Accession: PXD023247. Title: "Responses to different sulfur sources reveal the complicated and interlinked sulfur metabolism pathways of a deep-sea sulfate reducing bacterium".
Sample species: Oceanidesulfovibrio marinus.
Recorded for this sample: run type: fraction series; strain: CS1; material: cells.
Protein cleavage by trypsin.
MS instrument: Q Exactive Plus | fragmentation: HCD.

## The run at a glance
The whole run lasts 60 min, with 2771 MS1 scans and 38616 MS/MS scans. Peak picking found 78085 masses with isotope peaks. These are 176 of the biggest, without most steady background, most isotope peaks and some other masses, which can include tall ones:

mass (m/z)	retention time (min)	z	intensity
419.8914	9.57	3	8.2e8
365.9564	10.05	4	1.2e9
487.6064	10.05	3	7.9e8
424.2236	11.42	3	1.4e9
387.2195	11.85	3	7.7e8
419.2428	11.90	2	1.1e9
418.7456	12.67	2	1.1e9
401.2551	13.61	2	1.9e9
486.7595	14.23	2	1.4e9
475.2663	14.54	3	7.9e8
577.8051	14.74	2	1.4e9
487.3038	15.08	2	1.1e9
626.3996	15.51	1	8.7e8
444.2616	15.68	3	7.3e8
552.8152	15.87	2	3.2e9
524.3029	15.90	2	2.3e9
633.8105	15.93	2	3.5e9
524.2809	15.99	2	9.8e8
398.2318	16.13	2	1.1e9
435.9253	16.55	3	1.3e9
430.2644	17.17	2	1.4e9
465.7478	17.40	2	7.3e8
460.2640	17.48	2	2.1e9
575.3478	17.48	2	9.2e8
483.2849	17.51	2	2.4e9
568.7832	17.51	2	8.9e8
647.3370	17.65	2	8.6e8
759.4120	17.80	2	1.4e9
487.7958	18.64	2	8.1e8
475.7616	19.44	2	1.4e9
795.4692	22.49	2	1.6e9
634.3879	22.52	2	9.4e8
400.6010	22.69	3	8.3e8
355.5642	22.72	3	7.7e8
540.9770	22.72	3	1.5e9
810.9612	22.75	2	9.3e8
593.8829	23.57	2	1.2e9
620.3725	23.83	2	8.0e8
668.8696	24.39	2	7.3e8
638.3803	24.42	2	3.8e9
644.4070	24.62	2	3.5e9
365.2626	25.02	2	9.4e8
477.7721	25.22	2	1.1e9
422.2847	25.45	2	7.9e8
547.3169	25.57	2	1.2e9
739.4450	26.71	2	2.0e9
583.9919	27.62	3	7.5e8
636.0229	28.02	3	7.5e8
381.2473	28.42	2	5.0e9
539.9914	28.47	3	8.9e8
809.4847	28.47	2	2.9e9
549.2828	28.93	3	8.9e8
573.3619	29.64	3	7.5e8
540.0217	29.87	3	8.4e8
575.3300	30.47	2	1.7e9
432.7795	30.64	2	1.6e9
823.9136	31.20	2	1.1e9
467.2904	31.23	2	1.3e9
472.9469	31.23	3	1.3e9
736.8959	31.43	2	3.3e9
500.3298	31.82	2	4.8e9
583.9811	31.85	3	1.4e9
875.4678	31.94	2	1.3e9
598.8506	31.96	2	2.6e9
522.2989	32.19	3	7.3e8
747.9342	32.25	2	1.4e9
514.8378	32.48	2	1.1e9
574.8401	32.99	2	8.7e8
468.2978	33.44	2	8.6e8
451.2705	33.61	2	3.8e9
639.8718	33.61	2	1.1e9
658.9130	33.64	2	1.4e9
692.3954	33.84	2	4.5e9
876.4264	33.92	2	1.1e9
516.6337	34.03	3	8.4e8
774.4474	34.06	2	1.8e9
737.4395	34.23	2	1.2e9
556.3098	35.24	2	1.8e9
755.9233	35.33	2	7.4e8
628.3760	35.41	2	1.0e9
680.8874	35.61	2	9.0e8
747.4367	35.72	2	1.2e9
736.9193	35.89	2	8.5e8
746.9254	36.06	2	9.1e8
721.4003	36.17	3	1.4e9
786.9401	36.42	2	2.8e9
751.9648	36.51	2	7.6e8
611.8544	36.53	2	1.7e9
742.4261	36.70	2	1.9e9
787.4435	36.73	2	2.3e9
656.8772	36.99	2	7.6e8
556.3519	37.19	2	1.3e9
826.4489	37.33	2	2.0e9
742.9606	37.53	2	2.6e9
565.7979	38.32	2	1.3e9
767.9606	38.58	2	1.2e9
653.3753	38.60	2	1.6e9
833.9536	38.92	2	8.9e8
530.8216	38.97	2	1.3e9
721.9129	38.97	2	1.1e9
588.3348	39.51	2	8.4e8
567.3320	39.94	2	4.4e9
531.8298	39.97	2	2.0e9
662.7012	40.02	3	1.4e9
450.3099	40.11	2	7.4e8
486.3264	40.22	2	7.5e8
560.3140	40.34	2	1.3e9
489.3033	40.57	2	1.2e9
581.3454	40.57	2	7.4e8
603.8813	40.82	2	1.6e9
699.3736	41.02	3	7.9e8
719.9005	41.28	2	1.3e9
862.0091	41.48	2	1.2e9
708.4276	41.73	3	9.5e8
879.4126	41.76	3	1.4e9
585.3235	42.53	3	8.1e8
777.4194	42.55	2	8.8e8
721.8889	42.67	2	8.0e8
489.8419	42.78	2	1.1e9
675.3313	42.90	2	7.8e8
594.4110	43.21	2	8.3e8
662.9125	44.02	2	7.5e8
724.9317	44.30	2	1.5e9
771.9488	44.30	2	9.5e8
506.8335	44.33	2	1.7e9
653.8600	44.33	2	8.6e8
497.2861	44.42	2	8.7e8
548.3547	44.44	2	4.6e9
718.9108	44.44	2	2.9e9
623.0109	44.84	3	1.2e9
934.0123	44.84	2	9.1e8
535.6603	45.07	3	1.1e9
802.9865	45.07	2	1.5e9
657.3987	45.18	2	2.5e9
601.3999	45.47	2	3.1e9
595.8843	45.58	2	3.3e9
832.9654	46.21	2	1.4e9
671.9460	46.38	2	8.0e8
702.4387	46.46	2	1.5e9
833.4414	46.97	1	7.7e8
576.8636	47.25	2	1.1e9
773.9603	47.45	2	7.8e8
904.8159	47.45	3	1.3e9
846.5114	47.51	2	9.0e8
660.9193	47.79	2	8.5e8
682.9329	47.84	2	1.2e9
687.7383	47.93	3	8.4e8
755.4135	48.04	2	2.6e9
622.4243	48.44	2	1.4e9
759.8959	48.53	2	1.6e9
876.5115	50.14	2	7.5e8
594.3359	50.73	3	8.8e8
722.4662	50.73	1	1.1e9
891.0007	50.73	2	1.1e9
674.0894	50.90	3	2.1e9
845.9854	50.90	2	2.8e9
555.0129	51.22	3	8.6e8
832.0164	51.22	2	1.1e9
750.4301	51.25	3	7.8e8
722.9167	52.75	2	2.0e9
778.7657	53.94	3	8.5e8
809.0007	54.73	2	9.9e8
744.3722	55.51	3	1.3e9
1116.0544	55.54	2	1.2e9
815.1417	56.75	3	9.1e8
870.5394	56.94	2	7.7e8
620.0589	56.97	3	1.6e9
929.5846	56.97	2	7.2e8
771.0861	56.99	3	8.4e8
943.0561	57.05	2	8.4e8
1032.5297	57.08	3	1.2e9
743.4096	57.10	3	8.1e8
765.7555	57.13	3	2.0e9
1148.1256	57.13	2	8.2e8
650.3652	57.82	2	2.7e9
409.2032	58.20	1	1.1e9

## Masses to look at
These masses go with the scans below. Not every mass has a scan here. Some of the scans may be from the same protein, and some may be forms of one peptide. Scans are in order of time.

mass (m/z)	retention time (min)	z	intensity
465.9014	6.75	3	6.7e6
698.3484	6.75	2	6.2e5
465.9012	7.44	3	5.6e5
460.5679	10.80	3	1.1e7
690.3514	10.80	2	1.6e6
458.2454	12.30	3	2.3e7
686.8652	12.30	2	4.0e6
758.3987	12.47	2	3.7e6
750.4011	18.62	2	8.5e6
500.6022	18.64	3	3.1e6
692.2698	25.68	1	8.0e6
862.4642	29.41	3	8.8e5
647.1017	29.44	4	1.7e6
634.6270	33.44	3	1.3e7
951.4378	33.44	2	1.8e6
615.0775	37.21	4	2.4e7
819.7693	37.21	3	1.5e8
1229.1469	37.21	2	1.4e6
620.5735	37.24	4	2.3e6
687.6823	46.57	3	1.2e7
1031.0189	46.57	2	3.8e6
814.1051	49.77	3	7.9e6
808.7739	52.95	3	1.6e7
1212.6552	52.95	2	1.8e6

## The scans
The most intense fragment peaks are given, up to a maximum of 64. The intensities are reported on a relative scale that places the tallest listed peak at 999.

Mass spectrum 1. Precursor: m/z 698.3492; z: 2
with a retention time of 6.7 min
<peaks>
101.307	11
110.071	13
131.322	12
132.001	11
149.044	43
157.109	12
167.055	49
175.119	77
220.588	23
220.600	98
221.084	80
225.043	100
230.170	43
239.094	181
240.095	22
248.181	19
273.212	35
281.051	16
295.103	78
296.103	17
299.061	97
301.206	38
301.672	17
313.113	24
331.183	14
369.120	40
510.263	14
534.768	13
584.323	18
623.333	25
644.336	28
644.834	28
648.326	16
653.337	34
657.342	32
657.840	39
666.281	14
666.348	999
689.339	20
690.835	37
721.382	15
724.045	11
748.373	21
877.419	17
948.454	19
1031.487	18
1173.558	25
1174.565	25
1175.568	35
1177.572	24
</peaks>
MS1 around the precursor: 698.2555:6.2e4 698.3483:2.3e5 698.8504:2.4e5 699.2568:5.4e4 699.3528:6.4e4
Peak identities: 175.12 -> y1, 510.26 -> y4, 748.37 -> y6, 877.42 -> y7, 948.45 -> y8, 301.21 -> b1, 648.33 -> b4, 157.11 -> y1-H2O, 584.32 -> b4-CH4SO, 721.38 -> b5-CH4SO, 1031.49 -> b7-H2O, 273.21 -> a1, 666.35 -> precursor-CH4SO++, 689.34 -> precursor-H2O++, 110.07 -> immonium H, 230.17 -> cleaved tag
Match: [TMT6plex]-AM[Oxidation]AEHTYTAR (0.90)

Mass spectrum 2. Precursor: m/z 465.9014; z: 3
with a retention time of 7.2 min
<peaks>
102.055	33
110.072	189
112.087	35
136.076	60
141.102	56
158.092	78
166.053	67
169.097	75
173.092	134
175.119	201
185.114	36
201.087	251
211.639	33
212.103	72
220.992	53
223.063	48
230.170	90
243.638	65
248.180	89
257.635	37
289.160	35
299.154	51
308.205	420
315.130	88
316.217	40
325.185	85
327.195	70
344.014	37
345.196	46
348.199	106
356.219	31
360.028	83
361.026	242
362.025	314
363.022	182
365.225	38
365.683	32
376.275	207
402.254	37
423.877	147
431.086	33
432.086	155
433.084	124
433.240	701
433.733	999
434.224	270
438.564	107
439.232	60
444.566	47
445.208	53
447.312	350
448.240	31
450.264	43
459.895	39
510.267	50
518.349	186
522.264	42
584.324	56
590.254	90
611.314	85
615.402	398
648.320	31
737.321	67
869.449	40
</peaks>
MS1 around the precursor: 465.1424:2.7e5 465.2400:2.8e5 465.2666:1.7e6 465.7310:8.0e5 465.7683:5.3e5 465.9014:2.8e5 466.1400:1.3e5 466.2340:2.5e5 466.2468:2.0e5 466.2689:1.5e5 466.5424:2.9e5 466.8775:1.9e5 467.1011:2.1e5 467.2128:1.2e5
Same neutral mass as scan 1, at another charge and at about the same time. The peaks in common include that scan's b4, y1 and y4.
Peak identities: 175.12 -> y1, 510.27 -> y4, 611.31 -> y5, 448.24 -> b2, 648.32 -> b4, 158.09 -> y1-NH3, 365.68 -> y6-H2O++, 584.32 -> b4-CH4SO, 444.57 -> precursor-CH4SO+++, 459.90 -> precursor-H2O+++, 102.06 -> immonium E, 110.07 -> immonium H, 112.09 -> immonium R-NH3, 136.08 -> immonium Y, 230.17 -> cleaved tag
Match: [TMT6plex]-AM[Oxidation]AEHTYTAR (0.90)

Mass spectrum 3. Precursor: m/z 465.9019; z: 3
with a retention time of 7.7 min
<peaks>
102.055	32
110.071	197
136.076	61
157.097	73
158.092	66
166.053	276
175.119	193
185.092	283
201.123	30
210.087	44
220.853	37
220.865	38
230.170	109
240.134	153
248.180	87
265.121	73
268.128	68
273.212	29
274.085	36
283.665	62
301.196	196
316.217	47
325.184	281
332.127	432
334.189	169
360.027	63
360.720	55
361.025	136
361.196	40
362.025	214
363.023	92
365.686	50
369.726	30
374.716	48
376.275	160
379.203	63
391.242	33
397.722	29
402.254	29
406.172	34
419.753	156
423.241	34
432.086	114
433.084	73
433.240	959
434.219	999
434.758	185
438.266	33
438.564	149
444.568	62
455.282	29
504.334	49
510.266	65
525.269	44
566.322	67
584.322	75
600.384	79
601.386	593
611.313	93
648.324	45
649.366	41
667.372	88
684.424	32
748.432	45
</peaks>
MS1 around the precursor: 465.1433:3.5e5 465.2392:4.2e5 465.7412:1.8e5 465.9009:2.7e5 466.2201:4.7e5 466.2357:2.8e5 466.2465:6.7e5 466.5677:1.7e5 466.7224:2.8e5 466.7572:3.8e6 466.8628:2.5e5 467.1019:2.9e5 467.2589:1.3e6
Same neutral mass as scan 1, in a different charge state. Shared peaks include that scan's b4, y1 and y4.
Peak identities: 175.12 -> y1, 510.27 -> y4, 611.31 -> y5, 648.32 -> b4, 158.09 -> y1-NH3, 365.69 -> y6-H2O++, 455.28 -> b3-CH4SO, 584.32 -> b4-CH4SO, 273.21 -> a1, 444.57 -> precursor-CH4SO+++, 102.06 -> immonium E, 110.07 -> immonium H, 136.08 -> immonium Y, 230.17 -> cleaved tag
Match: [TMT6plex]-AM[Oxidation]AEHTYTAR (0.90)

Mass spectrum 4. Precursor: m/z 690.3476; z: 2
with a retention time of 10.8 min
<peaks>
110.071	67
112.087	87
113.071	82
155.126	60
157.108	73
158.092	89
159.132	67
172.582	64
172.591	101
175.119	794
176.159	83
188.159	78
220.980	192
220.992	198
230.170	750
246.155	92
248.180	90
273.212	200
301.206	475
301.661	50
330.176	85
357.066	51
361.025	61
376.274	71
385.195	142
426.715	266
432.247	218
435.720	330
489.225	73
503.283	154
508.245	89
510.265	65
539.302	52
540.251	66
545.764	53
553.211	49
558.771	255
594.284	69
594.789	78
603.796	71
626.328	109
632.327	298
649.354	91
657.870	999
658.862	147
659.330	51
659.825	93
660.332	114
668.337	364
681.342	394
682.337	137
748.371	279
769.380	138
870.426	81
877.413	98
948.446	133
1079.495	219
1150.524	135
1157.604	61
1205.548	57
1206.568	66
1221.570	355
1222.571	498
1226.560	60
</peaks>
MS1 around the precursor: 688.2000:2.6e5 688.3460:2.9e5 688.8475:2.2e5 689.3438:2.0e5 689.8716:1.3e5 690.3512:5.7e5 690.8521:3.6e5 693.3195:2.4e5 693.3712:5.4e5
Relative to scan 2, the neutral mass is about 16.00 Da lighter. The peaks in common include that scan's y1 and y4. Moved by the same mass: scan 2's b2 to 432.25, b4 to 632.33.
Peak identities: 175.12 -> y1, 246.16 -> y2, 510.27 -> y4, 748.37 -> y6, 877.41 -> y7, 948.45 -> y8, 1079.50 -> y9, 540.25 -> y9++, 301.21 -> b1, 432.25 -> b2, 503.28 -> b3, 632.33 -> b4, 769.38 -> b5, 385.20 -> b5++, 870.43 -> b6, 435.72 -> b6++, 157.11 -> y1-H2O, 158.09 -> y1-NH3, 330.18 -> y3-NH3, 594.28 -> y5-NH3, 426.72 -> b6-H2O++, 508.25 -> b7-H2O++, 558.77 -> b8-H2O++, 273.21 -> a1, 681.34 -> precursor-H2O++, 110.07 -> immonium H, 112.09 -> immonium R-NH3, 230.17 -> cleaved tag
Match: [TMT6plex]-AMAEHTYTAR (0.90)

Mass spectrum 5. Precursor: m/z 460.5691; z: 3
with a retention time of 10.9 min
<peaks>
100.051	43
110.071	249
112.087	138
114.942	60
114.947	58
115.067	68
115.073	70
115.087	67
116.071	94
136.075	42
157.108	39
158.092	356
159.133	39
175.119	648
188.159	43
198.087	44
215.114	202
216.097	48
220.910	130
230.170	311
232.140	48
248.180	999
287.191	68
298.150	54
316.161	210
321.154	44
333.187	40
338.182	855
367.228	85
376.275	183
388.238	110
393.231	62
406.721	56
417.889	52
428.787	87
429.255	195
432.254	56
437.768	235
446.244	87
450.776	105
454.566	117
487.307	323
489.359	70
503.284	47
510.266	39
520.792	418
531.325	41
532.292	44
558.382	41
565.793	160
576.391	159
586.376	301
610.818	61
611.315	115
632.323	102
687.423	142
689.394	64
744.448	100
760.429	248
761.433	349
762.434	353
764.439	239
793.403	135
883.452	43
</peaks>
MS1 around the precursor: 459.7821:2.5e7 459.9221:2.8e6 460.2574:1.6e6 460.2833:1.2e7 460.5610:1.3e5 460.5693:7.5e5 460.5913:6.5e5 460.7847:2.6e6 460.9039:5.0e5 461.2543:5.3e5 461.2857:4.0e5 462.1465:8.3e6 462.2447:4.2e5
The same neutral mass as scan 4, at another charge and at about the same time. Recurring here: that scan's b3, b4, y1 and y4.
Peak identities: 175.12 -> y1, 510.27 -> y4, 611.32 -> y5, 503.28 -> b3, 632.32 -> b4, 157.11 -> y1-H2O, 158.09 -> y1-NH3, 115.07 -> y2-NH3++, 454.57 -> precursor-H2O+++, 110.07 -> immonium H, 112.09 -> immonium R-NH3, 136.08 -> immonium Y, 230.17 -> cleaved tag
Match: [TMT6plex]-AMAEHTYTAR (0.98)
Probable co-eluting peptide: [TMT6plex]-GTVVTGR/2 at m/z 459.78, with 232.14 -> y2, 333.19 -> y3, 388.24 -> b2, 432.25 -> y4, 487.31 -> b3, 531.33 -> y5, 586.38 -> b4, 687.42 -> b5, 744.45 -> b6

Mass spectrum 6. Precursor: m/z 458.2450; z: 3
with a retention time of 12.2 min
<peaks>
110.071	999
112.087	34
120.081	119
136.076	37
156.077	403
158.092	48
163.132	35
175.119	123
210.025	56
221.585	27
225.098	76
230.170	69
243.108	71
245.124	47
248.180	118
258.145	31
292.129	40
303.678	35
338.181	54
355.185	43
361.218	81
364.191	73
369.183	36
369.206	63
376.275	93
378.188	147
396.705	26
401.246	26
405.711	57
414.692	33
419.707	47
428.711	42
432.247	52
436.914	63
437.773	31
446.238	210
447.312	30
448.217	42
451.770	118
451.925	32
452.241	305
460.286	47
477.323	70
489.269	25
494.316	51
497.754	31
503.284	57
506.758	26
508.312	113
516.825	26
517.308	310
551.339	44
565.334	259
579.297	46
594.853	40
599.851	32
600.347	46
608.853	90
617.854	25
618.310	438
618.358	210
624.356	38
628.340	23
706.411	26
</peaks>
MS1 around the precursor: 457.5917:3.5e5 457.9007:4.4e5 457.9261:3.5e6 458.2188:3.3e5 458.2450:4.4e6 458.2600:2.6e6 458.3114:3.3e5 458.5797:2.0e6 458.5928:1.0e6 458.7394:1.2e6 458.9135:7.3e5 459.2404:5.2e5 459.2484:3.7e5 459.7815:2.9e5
Peak identities: 175.12 -> y1, 460.29 -> y4, 517.31 -> y5, 618.36 -> y6, 432.25 -> b2, 503.28 -> b3, 618.31 -> b4, 378.19 -> b5++, 428.71 -> b6++, 506.76 -> b8++, 158.09 -> y1-NH3, 245.12 -> y2-NH3, 600.35 -> y6-H2O, 369.21 -> y7-H2O++, 369.18 -> b5-H2O++, 419.71 -> b6-H2O++, 448.22 -> b7-H2O++, 497.75 -> b8-H2O++, 452.24 -> precursor-H2O+++, 258.15 -> internal TGV, 110.07 -> immonium H, 112.09 -> immonium R-NH3, 230.17 -> cleaved tag
Match: [TMT6plex]-MAADHTGVVSR (0.99)

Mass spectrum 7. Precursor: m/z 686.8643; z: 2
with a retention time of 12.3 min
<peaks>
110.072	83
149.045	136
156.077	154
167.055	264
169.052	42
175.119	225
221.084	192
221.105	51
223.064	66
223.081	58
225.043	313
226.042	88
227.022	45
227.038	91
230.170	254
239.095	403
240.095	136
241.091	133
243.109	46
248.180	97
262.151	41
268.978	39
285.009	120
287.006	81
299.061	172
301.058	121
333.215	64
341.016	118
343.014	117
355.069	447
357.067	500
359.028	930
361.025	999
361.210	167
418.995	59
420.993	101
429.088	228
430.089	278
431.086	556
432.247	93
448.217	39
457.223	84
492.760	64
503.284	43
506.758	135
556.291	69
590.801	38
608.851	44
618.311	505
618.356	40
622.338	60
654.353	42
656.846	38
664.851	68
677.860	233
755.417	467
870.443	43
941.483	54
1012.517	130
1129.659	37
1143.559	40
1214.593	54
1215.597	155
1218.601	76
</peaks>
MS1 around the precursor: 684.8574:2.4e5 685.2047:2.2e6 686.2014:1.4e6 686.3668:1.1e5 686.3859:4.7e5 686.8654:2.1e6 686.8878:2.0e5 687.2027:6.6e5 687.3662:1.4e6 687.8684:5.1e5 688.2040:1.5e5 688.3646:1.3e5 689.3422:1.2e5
The same neutral mass as scan 6, at another charge and at about the same time. Recurring here: scan 6's b2, b3, b4, b8++, y1 and y6.
Peak identities: 175.12 -> y1, 262.15 -> y2, 618.36 -> y6, 755.42 -> y7, 870.44 -> y8, 941.48 -> y9, 361.21 -> b1, 432.25 -> b2, 503.28 -> b3, 618.31 -> b4, 457.22 -> b7++, 1012.52 -> b8, 506.76 -> b8++, 556.29 -> b9++, 448.22 -> b7-H2O++, 590.80 -> b10-H2O++, 333.22 -> a1, 677.86 -> precursor-H2O++, 110.07 -> immonium H, 230.17 -> cleaved tag
Match: [TMT6plex]-MAADHTGVVSR (0.99)

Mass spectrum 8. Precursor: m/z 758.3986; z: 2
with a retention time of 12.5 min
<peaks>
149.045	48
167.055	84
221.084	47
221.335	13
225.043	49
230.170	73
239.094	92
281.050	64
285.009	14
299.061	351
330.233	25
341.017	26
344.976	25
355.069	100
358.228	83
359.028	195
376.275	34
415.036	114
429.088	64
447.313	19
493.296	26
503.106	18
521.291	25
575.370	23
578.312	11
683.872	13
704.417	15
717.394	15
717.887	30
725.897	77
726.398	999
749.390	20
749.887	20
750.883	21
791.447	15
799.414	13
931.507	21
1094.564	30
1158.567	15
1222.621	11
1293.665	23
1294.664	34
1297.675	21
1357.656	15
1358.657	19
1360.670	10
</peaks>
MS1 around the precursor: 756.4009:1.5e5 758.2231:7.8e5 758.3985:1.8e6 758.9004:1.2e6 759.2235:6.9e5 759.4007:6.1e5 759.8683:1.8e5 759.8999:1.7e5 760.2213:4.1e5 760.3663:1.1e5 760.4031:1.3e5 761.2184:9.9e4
Peak identities: 376.28 -> y1, 447.31 -> y2, 575.37 -> y3, 704.42 -> y4, 791.45 -> y5, 1158.57 -> y8, 358.23 -> b1, 521.29 -> b2, 578.31 -> b3, 931.51 -> y7-CH4SO, 1094.56 -> y8-CH4SO, 330.23 -> a1, 493.30 -> a2, 726.40 -> precursor-CH4SO++, 749.39 -> precursor-H2O++, 749.89 -> precursor-NH3++, 230.17 -> cleaved tag
Match: [TMT6plex]-QYGM[Oxidation]SEQAK[TMT6plex] (0.90)

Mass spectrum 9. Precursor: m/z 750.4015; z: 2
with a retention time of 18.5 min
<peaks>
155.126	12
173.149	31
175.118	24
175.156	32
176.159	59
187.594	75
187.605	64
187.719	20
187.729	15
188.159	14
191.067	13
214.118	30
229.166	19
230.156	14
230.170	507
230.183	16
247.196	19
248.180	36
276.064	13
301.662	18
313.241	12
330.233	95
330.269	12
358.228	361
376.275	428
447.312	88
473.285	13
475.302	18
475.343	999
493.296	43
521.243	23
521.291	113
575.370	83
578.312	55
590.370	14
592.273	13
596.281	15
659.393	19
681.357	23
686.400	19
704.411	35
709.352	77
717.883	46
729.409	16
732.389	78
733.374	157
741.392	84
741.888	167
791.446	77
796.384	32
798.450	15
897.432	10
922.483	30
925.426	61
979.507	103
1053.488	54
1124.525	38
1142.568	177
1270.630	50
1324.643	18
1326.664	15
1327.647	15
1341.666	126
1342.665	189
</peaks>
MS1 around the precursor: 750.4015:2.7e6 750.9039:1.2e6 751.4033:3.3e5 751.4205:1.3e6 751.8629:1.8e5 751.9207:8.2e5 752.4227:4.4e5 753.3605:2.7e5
Relative to scan 8, the neutral mass is about 15.99 Da lighter. The peaks in common include that scan's b1, b2, b3, y1, y2, y3, y4 and y5. Moved by the same mass: that scan's y8 to 1142.57.
Peak identities: 376.28 -> y1, 447.31 -> y2, 575.37 -> y3, 704.41 -> y4, 791.45 -> y5, 922.48 -> y6, 979.51 -> y7, 1142.57 -> y8, 358.23 -> b1, 521.29 -> b2, 578.31 -> b3, 709.35 -> b4, 796.38 -> b5, 925.43 -> b6, 1053.49 -> b7, 1124.53 -> b8, 686.40 -> y4-H2O, 330.23 -> a1, 493.30 -> a2, 681.36 -> a4, 897.43 -> a6, 741.39 -> precursor-H2O++, 741.89 -> precursor-NH3++, 230.17 -> cleaved tag
Match: [TMT6plex]-QYGMSEQAK[TMT6plex] (0.99)

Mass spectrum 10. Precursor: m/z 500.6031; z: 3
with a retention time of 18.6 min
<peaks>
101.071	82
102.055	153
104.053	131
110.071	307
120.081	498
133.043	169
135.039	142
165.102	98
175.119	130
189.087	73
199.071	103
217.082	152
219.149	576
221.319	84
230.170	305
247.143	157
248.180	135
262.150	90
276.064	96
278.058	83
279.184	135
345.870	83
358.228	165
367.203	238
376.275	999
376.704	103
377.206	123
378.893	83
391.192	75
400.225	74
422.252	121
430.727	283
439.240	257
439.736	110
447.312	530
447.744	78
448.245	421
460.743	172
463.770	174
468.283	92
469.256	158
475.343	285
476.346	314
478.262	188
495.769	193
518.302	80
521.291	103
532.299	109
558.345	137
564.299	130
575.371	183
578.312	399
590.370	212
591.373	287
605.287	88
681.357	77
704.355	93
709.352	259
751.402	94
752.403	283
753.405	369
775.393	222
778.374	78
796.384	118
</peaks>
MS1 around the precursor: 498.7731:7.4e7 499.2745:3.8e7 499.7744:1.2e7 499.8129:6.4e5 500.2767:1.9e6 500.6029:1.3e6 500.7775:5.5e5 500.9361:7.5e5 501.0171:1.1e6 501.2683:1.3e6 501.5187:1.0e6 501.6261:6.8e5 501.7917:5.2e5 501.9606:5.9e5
Same neutral mass as scan 9, in a different charge state and at about the same time. Shared peaks include scan 9's b1, b2, b3, b4, b5, y1, y2 and y3.
Peak identities: 376.28 -> y1, 447.31 -> y2, 575.37 -> y3, 358.23 -> b1, 521.29 -> b2, 578.31 -> b3, 709.35 -> b4, 796.38 -> b5, 558.35 -> y3-NH3, 778.37 -> b5-H2O, 681.36 -> a4, 101.07 -> immonium Q, 102.06 -> immonium E, 104.05 -> immonium M, 230.17 -> cleaved tag
Match: [TMT6plex]-QYGMSEQAK[TMT6plex] (0.99)

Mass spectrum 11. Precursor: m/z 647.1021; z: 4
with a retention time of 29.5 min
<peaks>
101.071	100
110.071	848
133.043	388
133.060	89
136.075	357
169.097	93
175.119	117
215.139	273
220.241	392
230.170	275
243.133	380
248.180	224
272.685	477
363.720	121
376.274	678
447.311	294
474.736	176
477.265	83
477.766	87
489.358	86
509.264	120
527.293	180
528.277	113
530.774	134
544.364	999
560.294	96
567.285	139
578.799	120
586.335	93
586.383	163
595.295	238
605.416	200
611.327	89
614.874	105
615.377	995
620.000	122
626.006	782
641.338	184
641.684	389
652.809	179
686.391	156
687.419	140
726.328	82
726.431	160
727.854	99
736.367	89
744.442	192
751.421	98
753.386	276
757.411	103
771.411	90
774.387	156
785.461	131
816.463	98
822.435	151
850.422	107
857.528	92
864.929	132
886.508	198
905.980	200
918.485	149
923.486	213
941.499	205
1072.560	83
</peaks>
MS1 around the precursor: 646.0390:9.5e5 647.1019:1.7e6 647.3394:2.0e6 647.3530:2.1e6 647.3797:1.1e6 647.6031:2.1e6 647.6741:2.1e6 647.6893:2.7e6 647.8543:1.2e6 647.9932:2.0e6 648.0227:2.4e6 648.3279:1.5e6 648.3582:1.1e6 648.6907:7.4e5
Peak identities: 376.27 -> y1, 447.31 -> y2, 544.36 -> y3, 272.69 -> y3++, 1072.56 -> y8, 864.93 -> y13++, 744.44 -> b5, 857.53 -> b6, 757.41 -> b11++, 905.98 -> b14++, 941.50 -> b15++, 528.28 -> y8-NH3++, 774.39 -> y12-H2O++, 726.43 -> b5-H2O, 363.72 -> b5-H2O++, 101.07 -> immonium Q, 110.07 -> immonium H, 133.04 -> immonium C(cam), 136.08 -> immonium Y, 230.17 -> cleaved tag
Match: K[TMT6plex]LDASIYLQDHPAEAC[Carbamidomethyl]PAK[TMT6plex] (0.90) / [TMT6plex]-KLDASIYLQDHPAEAC[Carbamidomethyl]PAK[TMT6plex] (0.05)
The doubt is over which residue is modified.

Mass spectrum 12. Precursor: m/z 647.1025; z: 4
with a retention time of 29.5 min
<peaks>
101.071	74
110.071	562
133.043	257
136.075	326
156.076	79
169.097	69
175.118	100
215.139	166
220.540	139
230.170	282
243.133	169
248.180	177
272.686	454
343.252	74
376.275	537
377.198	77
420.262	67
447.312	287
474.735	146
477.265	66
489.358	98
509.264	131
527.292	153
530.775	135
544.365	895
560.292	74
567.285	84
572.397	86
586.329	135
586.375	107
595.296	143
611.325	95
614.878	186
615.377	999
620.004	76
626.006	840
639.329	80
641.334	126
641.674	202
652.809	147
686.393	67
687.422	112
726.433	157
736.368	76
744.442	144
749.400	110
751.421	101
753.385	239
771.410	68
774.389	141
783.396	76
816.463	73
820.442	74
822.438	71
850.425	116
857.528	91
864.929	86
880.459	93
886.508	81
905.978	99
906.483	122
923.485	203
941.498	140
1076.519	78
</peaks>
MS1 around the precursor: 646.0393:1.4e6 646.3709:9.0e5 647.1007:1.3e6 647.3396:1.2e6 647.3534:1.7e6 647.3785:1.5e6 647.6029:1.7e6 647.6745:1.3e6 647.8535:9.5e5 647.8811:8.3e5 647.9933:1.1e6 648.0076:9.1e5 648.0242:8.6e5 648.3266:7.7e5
Same precursor as scan 11 and at about the same time. Shared peaks include that scan's b6, b14++, b15++, y1, y2, y3, y3++ and y13++.
Peak identities: 376.28 -> y1, 447.31 -> y2, 544.37 -> y3, 272.69 -> y3++, 783.40 -> y12++, 864.93 -> y13++, 586.38 -> b3, 744.44 -> b5, 857.53 -> b6, 905.98 -> b14++, 941.50 -> b15++, 774.39 -> y12-H2O++, 726.43 -> b5-H2O, 420.26 -> b6-H2O++, 101.07 -> immonium Q, 110.07 -> immonium H, 133.04 -> immonium C(cam), 136.08 -> immonium Y, 230.17 -> cleaved tag, 906.48 -> b14++ isotope
Match: K[TMT6plex]LDASIYLQDHPAEAC[Carbamidomethyl]PAK[TMT6plex] (0.90) / [TMT6plex]-KLDASIYLQDHPAEAC[Carbamidomethyl]PAK[TMT6plex] (0.05)
The doubt is over which residue is modified.

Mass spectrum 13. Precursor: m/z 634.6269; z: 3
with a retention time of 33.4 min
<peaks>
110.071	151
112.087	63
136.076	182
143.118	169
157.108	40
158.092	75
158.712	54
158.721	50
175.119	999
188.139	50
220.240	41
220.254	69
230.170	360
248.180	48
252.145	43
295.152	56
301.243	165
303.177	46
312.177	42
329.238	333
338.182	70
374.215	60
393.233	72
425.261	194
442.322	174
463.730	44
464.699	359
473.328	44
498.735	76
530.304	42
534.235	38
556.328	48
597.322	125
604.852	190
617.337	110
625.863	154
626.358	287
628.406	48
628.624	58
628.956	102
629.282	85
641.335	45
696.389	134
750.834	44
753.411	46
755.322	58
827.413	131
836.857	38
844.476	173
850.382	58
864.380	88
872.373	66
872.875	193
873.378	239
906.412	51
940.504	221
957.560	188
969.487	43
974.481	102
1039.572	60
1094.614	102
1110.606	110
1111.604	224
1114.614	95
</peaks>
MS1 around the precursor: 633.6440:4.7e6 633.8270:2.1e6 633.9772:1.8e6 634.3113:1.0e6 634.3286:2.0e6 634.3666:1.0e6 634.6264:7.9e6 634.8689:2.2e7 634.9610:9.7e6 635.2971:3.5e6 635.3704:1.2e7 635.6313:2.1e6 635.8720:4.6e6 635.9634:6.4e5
Peak identities: 175.12 -> y1, 303.18 -> y2, 374.22 -> y3, 530.30 -> y5, 617.34 -> y6, 906.41 -> y8, 755.32 -> y13++, 393.23 -> b1, 597.32 -> b3, 696.39 -> b4, 157.11 -> y1-H2O, 158.09 -> y1-NH3, 628.62 -> precursor-H2O+++, 628.96 -> precursor-NH3+++, 112.09 -> immonium R-NH3, 136.08 -> immonium Y, 230.17 -> cleaved tag
Match: [TMT6plex]-YFGVYDC[Carbamidomethyl]ESGVAQR and a sodium ion in place of a proton (+21.982 Da), position not fixed by the fragments (0.90)

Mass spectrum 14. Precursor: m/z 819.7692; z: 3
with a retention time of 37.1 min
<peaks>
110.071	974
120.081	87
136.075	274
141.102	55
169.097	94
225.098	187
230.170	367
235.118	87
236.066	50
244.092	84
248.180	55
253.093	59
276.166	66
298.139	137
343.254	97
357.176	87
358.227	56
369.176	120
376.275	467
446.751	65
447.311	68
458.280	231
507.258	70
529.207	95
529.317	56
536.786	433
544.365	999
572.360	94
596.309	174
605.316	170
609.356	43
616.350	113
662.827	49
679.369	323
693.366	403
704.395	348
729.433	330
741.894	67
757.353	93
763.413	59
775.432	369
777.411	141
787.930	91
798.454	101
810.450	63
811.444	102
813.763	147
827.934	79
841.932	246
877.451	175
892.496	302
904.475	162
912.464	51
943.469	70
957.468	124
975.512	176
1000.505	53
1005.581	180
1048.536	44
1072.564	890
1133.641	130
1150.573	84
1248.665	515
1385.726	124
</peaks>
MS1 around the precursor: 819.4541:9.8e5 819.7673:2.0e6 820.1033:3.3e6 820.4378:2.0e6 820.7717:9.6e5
Against scan 11, the neutral mass is about 128.09 Da lighter. The peaks in common include scan 11's y1, y2, y3 and y8. Shifted by that mass, divided by the ion's charge: scan 11's b5 to 616.35 (b4 here), b6 to 729.43 (b5 here), b11++ to 693.37 (b10++ here), b14++ to 841.93 (b13++ here), b15++ to 877.45 (b14++ here).
Peak identities: 376.28 -> y1, 447.31 -> y2, 544.37 -> y3, 704.40 -> y4, 775.43 -> y5, 904.48 -> y6, 975.51 -> y7, 1072.56 -> y8, 536.79 -> y8++, 605.32 -> y9++, 662.83 -> y10++, 1000.51 -> y16++, 343.25 -> b1, 458.28 -> b2, 529.32 -> b3, 616.35 -> b4, 729.43 -> b5, 892.50 -> b6, 1005.58 -> b7, 1133.64 -> b8, 1248.67 -> b9, 1385.73 -> b10, 693.37 -> b10++, 741.89 -> b11++, 777.41 -> b12++, 841.93 -> b13++, 877.45 -> b14++, 957.47 -> b15++, 596.31 -> y9-H2O++, 912.46 -> y14-H2O++, 813.76 -> precursor-H2O+++, 141.10 -> internal PA-CO, 169.10 -> internal PA, 225.10 -> internal DH-CO, 235.12 -> internal HP, 244.09 -> internal QD, 253.09 -> internal DH, 298.14 -> internal PAE, 357.18 -> internal LQD, 369.18 -> internal PAEA, 529.21 -> internal PAEAC[Carbamidomethyl], 110.07 -> immonium H, 136.08 -> immonium Y, 230.17 -> cleaved tag
Match: [TMT6plex]-LDASIYLQDHPAEAC[Carbamidomethyl]PAK[TMT6plex] (0.99)

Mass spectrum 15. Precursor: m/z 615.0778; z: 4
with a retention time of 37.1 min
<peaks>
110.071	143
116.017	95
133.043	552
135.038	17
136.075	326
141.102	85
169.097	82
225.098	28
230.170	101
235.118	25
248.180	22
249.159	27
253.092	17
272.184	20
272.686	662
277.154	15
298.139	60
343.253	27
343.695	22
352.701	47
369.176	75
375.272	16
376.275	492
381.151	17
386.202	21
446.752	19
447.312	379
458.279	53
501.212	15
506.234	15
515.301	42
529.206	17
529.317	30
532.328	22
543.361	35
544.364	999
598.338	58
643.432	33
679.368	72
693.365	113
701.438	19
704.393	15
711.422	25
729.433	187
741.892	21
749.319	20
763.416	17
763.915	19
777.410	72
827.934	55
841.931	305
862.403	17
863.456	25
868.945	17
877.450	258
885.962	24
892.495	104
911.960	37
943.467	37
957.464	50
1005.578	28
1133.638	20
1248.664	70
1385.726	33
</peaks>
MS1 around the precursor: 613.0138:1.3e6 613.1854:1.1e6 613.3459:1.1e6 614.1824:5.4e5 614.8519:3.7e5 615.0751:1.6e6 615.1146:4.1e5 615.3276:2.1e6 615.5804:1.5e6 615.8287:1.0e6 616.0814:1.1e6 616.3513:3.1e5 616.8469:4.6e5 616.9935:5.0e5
The same neutral mass as scan 14, at another charge and at about the same time. Recurring here: that scan's b12++, b13++, b14++, b15++, y1, y2, y3 and y4.
Peak identities: 376.28 -> y1, 447.31 -> y2, 544.36 -> y3, 272.69 -> y3++, 704.39 -> y4, 352.70 -> y4++, 343.25 -> b1, 458.28 -> b2, 529.32 -> b3, 729.43 -> b5, 892.50 -> b6, 1005.58 -> b7, 1133.64 -> b8, 1248.66 -> b9, 1385.73 -> b10, 693.37 -> b10++, 741.89 -> b11++, 777.41 -> b12++, 841.93 -> b13++, 877.45 -> b14++, 957.46 -> b15++, 598.34 -> b4-H2O, 711.42 -> b5-H2O, 701.44 -> a5, 141.10 -> internal PA-CO, 169.10 -> internal PA, 225.10 -> internal DH-CO, 235.12 -> internal HP, 249.16 -> internal IY-CO, 253.09 -> internal DH, 277.15 -> internal IY, 298.14 -> internal PAE, 369.18 -> internal PAEA, 381.15 -> internal QDH, 529.21 -> internal PAEAC[Carbamidomethyl], 110.07 -> immonium H, 133.04 -> immonium C(cam), 136.08 -> immonium Y, 230.17 -> cleaved tag
Match: [TMT6plex]-LDASIYLQDHPAEAC[Carbamidomethyl]PAK[TMT6plex] (0.99)

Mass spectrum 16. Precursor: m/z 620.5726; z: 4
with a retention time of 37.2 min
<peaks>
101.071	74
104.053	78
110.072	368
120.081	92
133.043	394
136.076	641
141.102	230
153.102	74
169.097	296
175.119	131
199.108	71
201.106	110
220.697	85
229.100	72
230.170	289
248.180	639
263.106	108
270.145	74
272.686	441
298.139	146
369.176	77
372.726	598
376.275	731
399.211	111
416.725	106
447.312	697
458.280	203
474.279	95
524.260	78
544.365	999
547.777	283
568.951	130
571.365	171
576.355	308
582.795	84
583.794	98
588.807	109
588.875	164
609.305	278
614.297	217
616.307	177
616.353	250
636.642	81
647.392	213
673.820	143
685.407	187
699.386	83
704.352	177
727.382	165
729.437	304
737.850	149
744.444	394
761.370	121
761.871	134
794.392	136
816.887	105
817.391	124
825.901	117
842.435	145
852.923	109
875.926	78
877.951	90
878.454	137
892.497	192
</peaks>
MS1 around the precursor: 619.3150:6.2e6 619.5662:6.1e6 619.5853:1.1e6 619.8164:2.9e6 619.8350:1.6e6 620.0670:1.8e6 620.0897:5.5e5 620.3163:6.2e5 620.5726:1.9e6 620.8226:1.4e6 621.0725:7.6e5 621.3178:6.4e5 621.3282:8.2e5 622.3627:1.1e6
Compared with scan 14, this peptide measures about 21.98 Da heavier. Shared peaks include scan 14's b2, b4, b5, b6, y1, y2 and y3. Shifted by that mass, divided by the ion's charge: scan 14's b13++ to 852.92, y8++ to 547.78, y9++ to 616.31, y10++ to 673.82.
Peak identities: 376.28 -> y1, 447.31 -> y2, 544.37 -> y3, 272.69 -> y3++, 547.78 -> y8++, 616.31 -> y9++, 673.82 -> y10++, 737.85 -> y11++, 794.39 -> y12++, 875.93 -> y13++, 458.28 -> b2, 616.35 -> b4, 729.44 -> b5, 892.50 -> b6, 852.92 -> b13++, 141.10 -> internal PA-CO, 169.10 -> internal PA, 101.07 -> immonium Q, 110.07 -> immonium H, 133.04 -> immonium C(cam), 136.08 -> immonium Y, 230.17 -> cleaved tag
Match: [TMT6plex]-LDASIYLQDHPAEAC[Carbamidomethyl]PAK[TMT6plex] with a sodium ion in place of a proton (+21.982 Da) (unlocalised) (0.90)

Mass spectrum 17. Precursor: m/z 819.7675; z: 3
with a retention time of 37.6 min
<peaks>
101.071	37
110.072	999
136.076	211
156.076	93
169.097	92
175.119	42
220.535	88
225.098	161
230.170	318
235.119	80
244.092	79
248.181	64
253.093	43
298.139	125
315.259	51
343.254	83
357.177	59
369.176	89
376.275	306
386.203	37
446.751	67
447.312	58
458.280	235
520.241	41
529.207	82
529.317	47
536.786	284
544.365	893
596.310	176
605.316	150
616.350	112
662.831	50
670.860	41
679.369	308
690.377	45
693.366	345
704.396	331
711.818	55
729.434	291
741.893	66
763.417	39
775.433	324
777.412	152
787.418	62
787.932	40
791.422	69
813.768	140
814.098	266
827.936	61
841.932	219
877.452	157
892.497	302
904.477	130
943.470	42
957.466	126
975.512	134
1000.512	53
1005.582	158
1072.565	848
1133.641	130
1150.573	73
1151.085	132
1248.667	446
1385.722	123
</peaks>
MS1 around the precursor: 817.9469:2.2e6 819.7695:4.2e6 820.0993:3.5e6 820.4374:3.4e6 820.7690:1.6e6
The same neutral mass as scan 15, in a different charge state and at about the same time. Shared peaks include that scan's b12++, b13++, b14++, b15++, y1, y2, y3 and y4.
Peak identities: 376.28 -> y1, 447.31 -> y2, 544.37 -> y3, 704.40 -> y4, 775.43 -> y5, 904.48 -> y6, 975.51 -> y7, 1072.57 -> y8, 536.79 -> y8++, 605.32 -> y9++, 662.83 -> y10++, 1000.51 -> y16++, 343.25 -> b1, 458.28 -> b2, 529.32 -> b3, 616.35 -> b4, 729.43 -> b5, 892.50 -> b6, 1005.58 -> b7, 1133.64 -> b8, 1248.67 -> b9, 1385.72 -> b10, 693.37 -> b10++, 741.89 -> b11++, 777.41 -> b12++, 841.93 -> b13++, 877.45 -> b14++, 957.47 -> b15++, 596.31 -> y9-H2O++, 315.26 -> a1, 813.77 -> precursor-H2O+++, 814.10 -> precursor-NH3+++, 169.10 -> internal PA, 225.10 -> internal DH-CO, 235.12 -> internal HP, 244.09 -> internal QD, 253.09 -> internal DH, 298.14 -> internal PAE, 357.18 -> internal LQD, 369.18 -> internal PAEA, 520.24 -> internal YLQD, 529.21 -> internal PAEAC[Carbamidomethyl], 101.07 -> immonium Q, 110.07 -> immonium H, 136.08 -> immonium Y, 230.17 -> cleaved tag
Match: [TMT6plex]-LDASIYLQDHPAEAC[Carbamidomethyl]PAK[TMT6plex] (0.99)

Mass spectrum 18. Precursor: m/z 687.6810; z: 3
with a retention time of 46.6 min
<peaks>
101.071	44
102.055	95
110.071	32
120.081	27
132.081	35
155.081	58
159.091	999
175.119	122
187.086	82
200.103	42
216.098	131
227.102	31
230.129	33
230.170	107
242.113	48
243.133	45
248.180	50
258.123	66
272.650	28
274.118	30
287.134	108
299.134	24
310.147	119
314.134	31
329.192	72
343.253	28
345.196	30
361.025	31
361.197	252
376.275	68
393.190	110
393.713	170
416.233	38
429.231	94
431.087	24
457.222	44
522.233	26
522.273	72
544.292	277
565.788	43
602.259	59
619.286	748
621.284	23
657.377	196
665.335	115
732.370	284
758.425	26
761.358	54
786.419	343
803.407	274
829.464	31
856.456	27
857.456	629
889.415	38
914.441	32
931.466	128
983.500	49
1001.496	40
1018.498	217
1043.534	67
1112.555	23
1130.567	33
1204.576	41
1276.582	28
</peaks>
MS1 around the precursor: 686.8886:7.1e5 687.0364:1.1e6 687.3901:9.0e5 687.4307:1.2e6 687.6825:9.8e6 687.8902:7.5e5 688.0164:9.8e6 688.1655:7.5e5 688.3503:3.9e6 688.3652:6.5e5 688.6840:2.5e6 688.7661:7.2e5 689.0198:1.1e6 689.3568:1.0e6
Peak identities: 175.12 -> y1, 393.19 -> y3, 522.23 -> y4, 619.29 -> y5, 310.15 -> y5++, 732.37 -> y6, 803.41 -> y7, 931.47 -> y8, 1018.50 -> y9, 1204.58 -> y10, 345.20 -> b1, 416.23 -> b2, 544.29 -> b3, 657.38 -> b4, 786.42 -> b5, 857.46 -> b6, 1043.53 -> b7, 1130.57 -> b8, 602.26 -> y5-NH3, 914.44 -> y8-NH3, 1112.56 -> b8-H2O, 758.43 -> a5, 829.46 -> a6, 200.10 -> internal AQ, 216.10 -> internal SQ, 227.10 -> internal PE, 230.13 -> internal AW-CO, 243.13 -> internal LE, 258.12 -> internal AW, 274.12 -> internal WS, 287.13 -> internal SQA, 314.13 -> internal PES, 101.07 -> immonium Q, 102.06 -> immonium E, 159.09 -> immonium W, 230.17 -> cleaved tag
Match: [TMT6plex]-DAQLEAWSQALPESMR (0.99)

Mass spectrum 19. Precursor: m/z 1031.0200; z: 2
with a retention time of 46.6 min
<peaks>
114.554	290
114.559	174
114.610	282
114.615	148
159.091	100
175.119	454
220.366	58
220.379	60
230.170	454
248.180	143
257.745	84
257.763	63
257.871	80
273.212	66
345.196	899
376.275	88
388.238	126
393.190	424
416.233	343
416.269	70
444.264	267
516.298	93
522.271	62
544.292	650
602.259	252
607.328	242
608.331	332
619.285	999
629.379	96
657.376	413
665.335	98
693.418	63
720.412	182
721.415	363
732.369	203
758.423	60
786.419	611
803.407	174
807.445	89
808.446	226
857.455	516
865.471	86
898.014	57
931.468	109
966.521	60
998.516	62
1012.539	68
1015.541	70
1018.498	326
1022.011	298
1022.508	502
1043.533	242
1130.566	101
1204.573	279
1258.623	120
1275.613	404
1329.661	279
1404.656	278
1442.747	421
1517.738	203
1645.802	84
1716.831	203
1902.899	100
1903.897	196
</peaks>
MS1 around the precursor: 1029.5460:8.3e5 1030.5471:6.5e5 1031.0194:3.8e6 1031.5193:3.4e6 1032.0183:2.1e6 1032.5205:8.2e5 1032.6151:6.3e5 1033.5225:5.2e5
Same neutral mass as scan 18, in a different charge state and at about the same time. Recurring here: scan 18's y1, y3, y5, y6, y7, y8, y9 and y10.
Peak identities: 175.12 -> y1, 393.19 -> y3, 619.29 -> y5, 732.37 -> y6, 803.41 -> y7, 931.47 -> y8, 1018.50 -> y9, 1204.57 -> y10, 1275.61 -> y11, 1404.66 -> y12, 1517.74 -> y13, 1645.80 -> y14, 1716.83 -> y15, 345.20 -> b1, 416.23 -> b2, 544.29 -> b3, 657.38 -> b4, 786.42 -> b5, 857.46 -> b6, 1043.53 -> b7, 1130.57 -> b8, 1258.62 -> b9, 1329.66 -> b10, 1442.75 -> b11, 602.26 -> y5-NH3, 388.24 -> a2, 516.30 -> a3, 629.38 -> a4, 758.42 -> a5, 1015.54 -> a7, 1022.01 -> precursor-H2O++, 1022.51 -> precursor-NH3++, 159.09 -> immonium W, 230.17 -> cleaved tag
Match: [TMT6plex]-DAQLEAWSQALPESMR (0.99)

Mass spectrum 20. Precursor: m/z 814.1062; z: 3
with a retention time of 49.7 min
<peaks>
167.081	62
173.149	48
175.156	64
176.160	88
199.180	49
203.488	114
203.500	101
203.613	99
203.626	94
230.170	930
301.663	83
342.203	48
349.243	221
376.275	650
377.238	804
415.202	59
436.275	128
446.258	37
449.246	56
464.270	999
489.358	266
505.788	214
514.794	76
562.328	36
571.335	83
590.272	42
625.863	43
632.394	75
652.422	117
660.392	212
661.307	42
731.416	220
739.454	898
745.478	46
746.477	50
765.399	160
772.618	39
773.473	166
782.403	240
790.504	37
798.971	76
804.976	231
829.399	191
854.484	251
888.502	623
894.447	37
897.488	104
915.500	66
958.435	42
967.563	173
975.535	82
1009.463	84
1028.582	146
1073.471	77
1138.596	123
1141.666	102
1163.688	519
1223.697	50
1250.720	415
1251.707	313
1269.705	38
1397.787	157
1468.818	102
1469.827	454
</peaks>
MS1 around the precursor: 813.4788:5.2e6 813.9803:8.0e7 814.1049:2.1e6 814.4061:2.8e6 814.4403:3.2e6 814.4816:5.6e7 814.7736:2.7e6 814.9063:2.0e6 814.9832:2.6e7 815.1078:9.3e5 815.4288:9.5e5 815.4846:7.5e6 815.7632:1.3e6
Peak identities: 590.27 -> y5, 661.31 -> y6, 829.40 -> y8, 415.20 -> y8++, 958.44 -> y9, 1073.47 -> y10, 731.42 -> b5, 915.50 -> b7, 1028.58 -> b8, 1141.67 -> b9, 765.40 -> y8-CH4SO, 894.45 -> y9-CH4SO, 897.49 -> b7-H2O, 230.17 -> cleaved tag
Match: [TMT6plex]-ALSTEPSLILLDEPAAGM[Oxidation]NPR (0.90)
Probable co-eluting peptide: [TMT6plex]-FSPVIDSYLK[TMT6plex]/2 at m/z 813.98, with 376.28 -> y1, 464.27 -> b2, 489.36 -> y2, 652.42 -> y3, 660.39 -> b4, 739.45 -> y4, 773.47 -> b5, 854.48 -> y5, 888.50 -> b6, 967.56 -> y6, 975.54 -> b7, 1138.60 -> b8, 1163.69 -> y8, 1250.72 -> y9

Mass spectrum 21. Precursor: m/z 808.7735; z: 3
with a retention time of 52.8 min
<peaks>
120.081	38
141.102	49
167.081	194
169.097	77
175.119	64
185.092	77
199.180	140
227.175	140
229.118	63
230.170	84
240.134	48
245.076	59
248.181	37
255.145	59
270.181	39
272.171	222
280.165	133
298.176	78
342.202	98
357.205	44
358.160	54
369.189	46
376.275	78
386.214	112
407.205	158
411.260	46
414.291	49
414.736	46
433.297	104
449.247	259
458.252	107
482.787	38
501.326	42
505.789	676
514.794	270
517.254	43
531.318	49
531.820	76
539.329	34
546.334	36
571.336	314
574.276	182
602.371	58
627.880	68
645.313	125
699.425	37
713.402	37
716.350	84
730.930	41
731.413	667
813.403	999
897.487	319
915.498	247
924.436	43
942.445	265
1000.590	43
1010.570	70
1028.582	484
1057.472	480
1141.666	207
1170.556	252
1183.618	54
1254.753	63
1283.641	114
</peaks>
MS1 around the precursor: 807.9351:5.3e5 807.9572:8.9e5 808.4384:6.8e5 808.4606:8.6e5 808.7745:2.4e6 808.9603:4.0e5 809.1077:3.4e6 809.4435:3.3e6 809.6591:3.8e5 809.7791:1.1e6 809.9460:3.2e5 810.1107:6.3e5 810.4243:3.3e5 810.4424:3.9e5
Compared with scan 20, the neutral mass is about 16.00 Da lighter. Shared peaks include that scan's b5, b7, b8 and b9. Shifted by that mass, divided by the ion's charge: scan 20's y5 to 574.28, y6 to 645.31, y8 to 813.40, y8++ to 407.21, y9 to 942.45.
Peak identities: 175.12 -> y1, 272.17 -> y2, 386.21 -> y3, 517.25 -> y4, 574.28 -> y5, 645.31 -> y6, 716.35 -> y7, 813.40 -> y8, 407.21 -> y8++, 942.45 -> y9, 1057.47 -> y10, 1170.56 -> y11, 1283.64 -> y12, 414.29 -> b2, 501.33 -> b3, 602.37 -> b4, 731.41 -> b5, 915.50 -> b7, 1028.58 -> b8, 1141.67 -> b9, 1254.75 -> b10, 255.15 -> y2-NH3, 369.19 -> y3-NH3, 924.44 -> y9-H2O, 713.40 -> b5-H2O, 897.49 -> b7-H2O, 1010.57 -> b8-H2O, 1000.59 -> a8, 141.10 -> internal PA-CO, 167.08 -> internal PS-H2O, 169.10 -> internal PA, 185.09 -> internal PS, 199.18 -> internal LI-CO, 227.18 -> internal LI, 229.12 -> internal LD, 240.13 -> internal PAA, 245.08 -> internal DE, 280.17 -> internal PSL-H2O, 298.18 -> internal PSL, 342.20 -> internal LLD, 358.16 -> internal LDE, 411.26 -> internal PSLI, 230.17 -> cleaved tag
Match: [TMT6plex]-ALSTEPSLILLDEPAAGMNPR (0.99)

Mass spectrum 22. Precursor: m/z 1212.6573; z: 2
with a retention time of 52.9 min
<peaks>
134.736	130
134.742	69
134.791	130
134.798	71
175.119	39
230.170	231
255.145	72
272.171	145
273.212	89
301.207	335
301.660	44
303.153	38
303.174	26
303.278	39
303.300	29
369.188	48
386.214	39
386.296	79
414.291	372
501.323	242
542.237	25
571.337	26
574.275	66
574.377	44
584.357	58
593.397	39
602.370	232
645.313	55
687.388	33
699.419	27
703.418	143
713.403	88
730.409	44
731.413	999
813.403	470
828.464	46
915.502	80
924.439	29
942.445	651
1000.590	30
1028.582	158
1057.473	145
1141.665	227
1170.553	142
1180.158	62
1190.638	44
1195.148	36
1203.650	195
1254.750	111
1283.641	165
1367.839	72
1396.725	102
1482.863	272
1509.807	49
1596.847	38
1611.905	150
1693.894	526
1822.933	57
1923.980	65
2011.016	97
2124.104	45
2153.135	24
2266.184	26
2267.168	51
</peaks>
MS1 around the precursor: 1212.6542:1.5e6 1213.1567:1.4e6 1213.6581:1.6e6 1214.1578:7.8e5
Same neutral mass as scan 21, in a different charge state and at about the same time. Shared peaks include scan 21's y3, y5, y6, y8, y9, y10, y11 and y12.
Peak identities: 175.12 -> y1, 272.17 -> y2, 386.21 -> y3, 574.28 -> y5, 645.31 -> y6, 813.40 -> y8, 942.45 -> y9, 1057.47 -> y10, 1170.55 -> y11, 1283.64 -> y12, 1396.73 -> y13, 1509.81 -> y14, 1596.85 -> y15, 1693.89 -> y16, 1822.93 -> y17, 1923.98 -> y18, 2011.02 -> y19, 2124.10 -> y20, 301.21 -> b1, 414.29 -> b2, 501.32 -> b3, 602.37 -> b4, 731.41 -> b5, 828.46 -> b6, 915.50 -> b7, 1028.58 -> b8, 1141.67 -> b9, 1254.75 -> b10, 1367.84 -> b11, 1482.86 -> b12, 1611.91 -> b13, 2153.14 -> b19, 255.15 -> y2-NH3, 369.19 -> y3-NH3, 924.44 -> y9-H2O, 584.36 -> b4-H2O, 713.40 -> b5-H2O, 273.21 -> a1, 386.30 -> a2, 574.38 -> a4, 703.42 -> a5, 1000.59 -> a8, 1203.65 -> precursor-H2O++, 542.24 -> internal PAAGMN, 230.17 -> cleaved tag
Match: [TMT6plex]-ALSTEPSLILLDEPAAGMNPR (0.99)

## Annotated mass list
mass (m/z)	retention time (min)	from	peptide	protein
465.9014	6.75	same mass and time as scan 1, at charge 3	[TMT6plex]-AM[Oxidation]AEHTYTAR	Spore protein YkvP/CgeB glycosyl transferase-like domain-containing protein (A0A6P1ZIG8)
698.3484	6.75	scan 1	[TMT6plex]-AM[Oxidation]AEHTYTAR	Spore protein YkvP/CgeB glycosyl transferase-like domain-containing protein (A0A6P1ZIG8)
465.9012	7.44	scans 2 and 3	[TMT6plex]-AM[Oxidation]AEHTYTAR	Spore protein YkvP/CgeB glycosyl transferase-like domain-containing protein (A0A6P1ZIG8)
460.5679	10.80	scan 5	[TMT6plex]-AMAEHTYTAR	Spore protein YkvP/CgeB glycosyl transferase-like domain-containing protein (A0A6P1ZIG8)
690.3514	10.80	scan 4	[TMT6plex]-AMAEHTYTAR	Spore protein YkvP/CgeB glycosyl transferase-like domain-containing protein (A0A6P1ZIG8)
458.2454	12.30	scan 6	[TMT6plex]-MAADHTGVVSR	Alkyl hydroperoxide reductase C (A0A6P1ZEE0)
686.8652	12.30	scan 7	[TMT6plex]-MAADHTGVVSR	Alkyl hydroperoxide reductase C (A0A6P1ZEE0)
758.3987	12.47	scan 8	[TMT6plex]-QYGM[Oxidation]SEQAK[TMT6plex]	Spore protein YkvP/CgeB glycosyl transferase-like domain-containing protein (A0A6P1ZIG8)
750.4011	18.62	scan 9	[TMT6plex]-QYGMSEQAK[TMT6plex]	Spore protein YkvP/CgeB glycosyl transferase-like domain-containing protein (A0A6P1ZIG8)
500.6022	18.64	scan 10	[TMT6plex]-QYGMSEQAK[TMT6plex]	Spore protein YkvP/CgeB glycosyl transferase-like domain-containing protein (A0A6P1ZIG8)
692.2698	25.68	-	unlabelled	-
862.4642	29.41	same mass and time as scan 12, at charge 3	K[TMT6plex]LDASIYLQDHPAEAC[Carbamidomethyl]PAK[TMT6plex] (site uncertain)	Alkyl hydroperoxide reductase C (A0A6P1ZEE0)
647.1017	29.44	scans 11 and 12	K[TMT6plex]LDASIYLQDHPAEAC[Carbamidomethyl]PAK[TMT6plex] (site uncertain)	Alkyl hydroperoxide reductase C (A0A6P1ZEE0)
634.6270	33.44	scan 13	[TMT6plex]-YFGVYDC[Carbamidomethyl]ESGVAQR plus a sodium ion in place of a proton (+21.982 Da), site not determined	Alkyl hydroperoxide reductase C (A0A6P1ZEE0)
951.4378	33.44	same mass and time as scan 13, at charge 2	[TMT6plex]-YFGVYDC[Carbamidomethyl]ESGVAQR and a sodium ion in place of a proton (+21.982 Da), position not fixed by the fragments	Alkyl hydroperoxide reductase C (A0A6P1ZEE0)
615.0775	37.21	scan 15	[TMT6plex]-LDASIYLQDHPAEAC[Carbamidomethyl]PAK[TMT6plex]	Alkyl hydroperoxide reductase C (A0A6P1ZEE0)
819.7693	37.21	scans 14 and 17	[TMT6plex]-LDASIYLQDHPAEAC[Carbamidomethyl]PAK[TMT6plex]	Alkyl hydroperoxide reductase C (A0A6P1ZEE0)
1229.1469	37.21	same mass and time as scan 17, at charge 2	[TMT6plex]-LDASIYLQDHPAEAC[Carbamidomethyl]PAK[TMT6plex]	Alkyl hydroperoxide reductase C (A0A6P1ZEE0)
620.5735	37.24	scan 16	[TMT6plex]-LDASIYLQDHPAEAC[Carbamidomethyl]PAK[TMT6plex], carrying a sodium ion in place of a proton (+21.982 Da) at an undetermined site	Alkyl hydroperoxide reductase C (A0A6P1ZEE0)
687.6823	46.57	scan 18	[TMT6plex]-DAQLEAWSQALPESMR	Spore protein YkvP/CgeB glycosyl transferase-like domain-containing protein (A0A6P1ZIG8)
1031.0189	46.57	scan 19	[TMT6plex]-DAQLEAWSQALPESMR	Spore protein YkvP/CgeB glycosyl transferase-like domain-containing protein (A0A6P1ZIG8)
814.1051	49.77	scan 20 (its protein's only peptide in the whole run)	[TMT6plex]-ALSTEPSLILLDEPAAGM[Oxidation]NPR	ABC transporter ATP-binding protein (A0A6P1ZGD5) (rests on one peptide)
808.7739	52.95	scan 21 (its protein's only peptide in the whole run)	[TMT6plex]-ALSTEPSLILLDEPAAGMNPR	ABC transporter ATP-binding protein (A0A6P1ZGD5) (rests on one peptide)
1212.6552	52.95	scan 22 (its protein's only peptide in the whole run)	[TMT6plex]-ALSTEPSLILLDEPAAGMNPR	ABC transporter ATP-binding protein (A0A6P1ZGD5) (rests on one peptide)

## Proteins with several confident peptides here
- Scans 1, 2, 3, 4, 5, 8, 9, 10, 18 and 19: 3 peptides of Spore protein YkvP/CgeB glycosyl transferase-like domain-containing protein (DQK91_06600, A0A6P1ZIG8). These scans cover residues 331-340, 361-376 and 424-432 of its 433 residues.
- Scans 6, 7, 11, 12, 13, 14, 15, 16 and 17: 4 peptides of Alkyl hydroperoxide reductase C (DQK91_12665, A0A6P1ZEE0). These scans cover residues 118-142 and 173-191 of its 214 residues.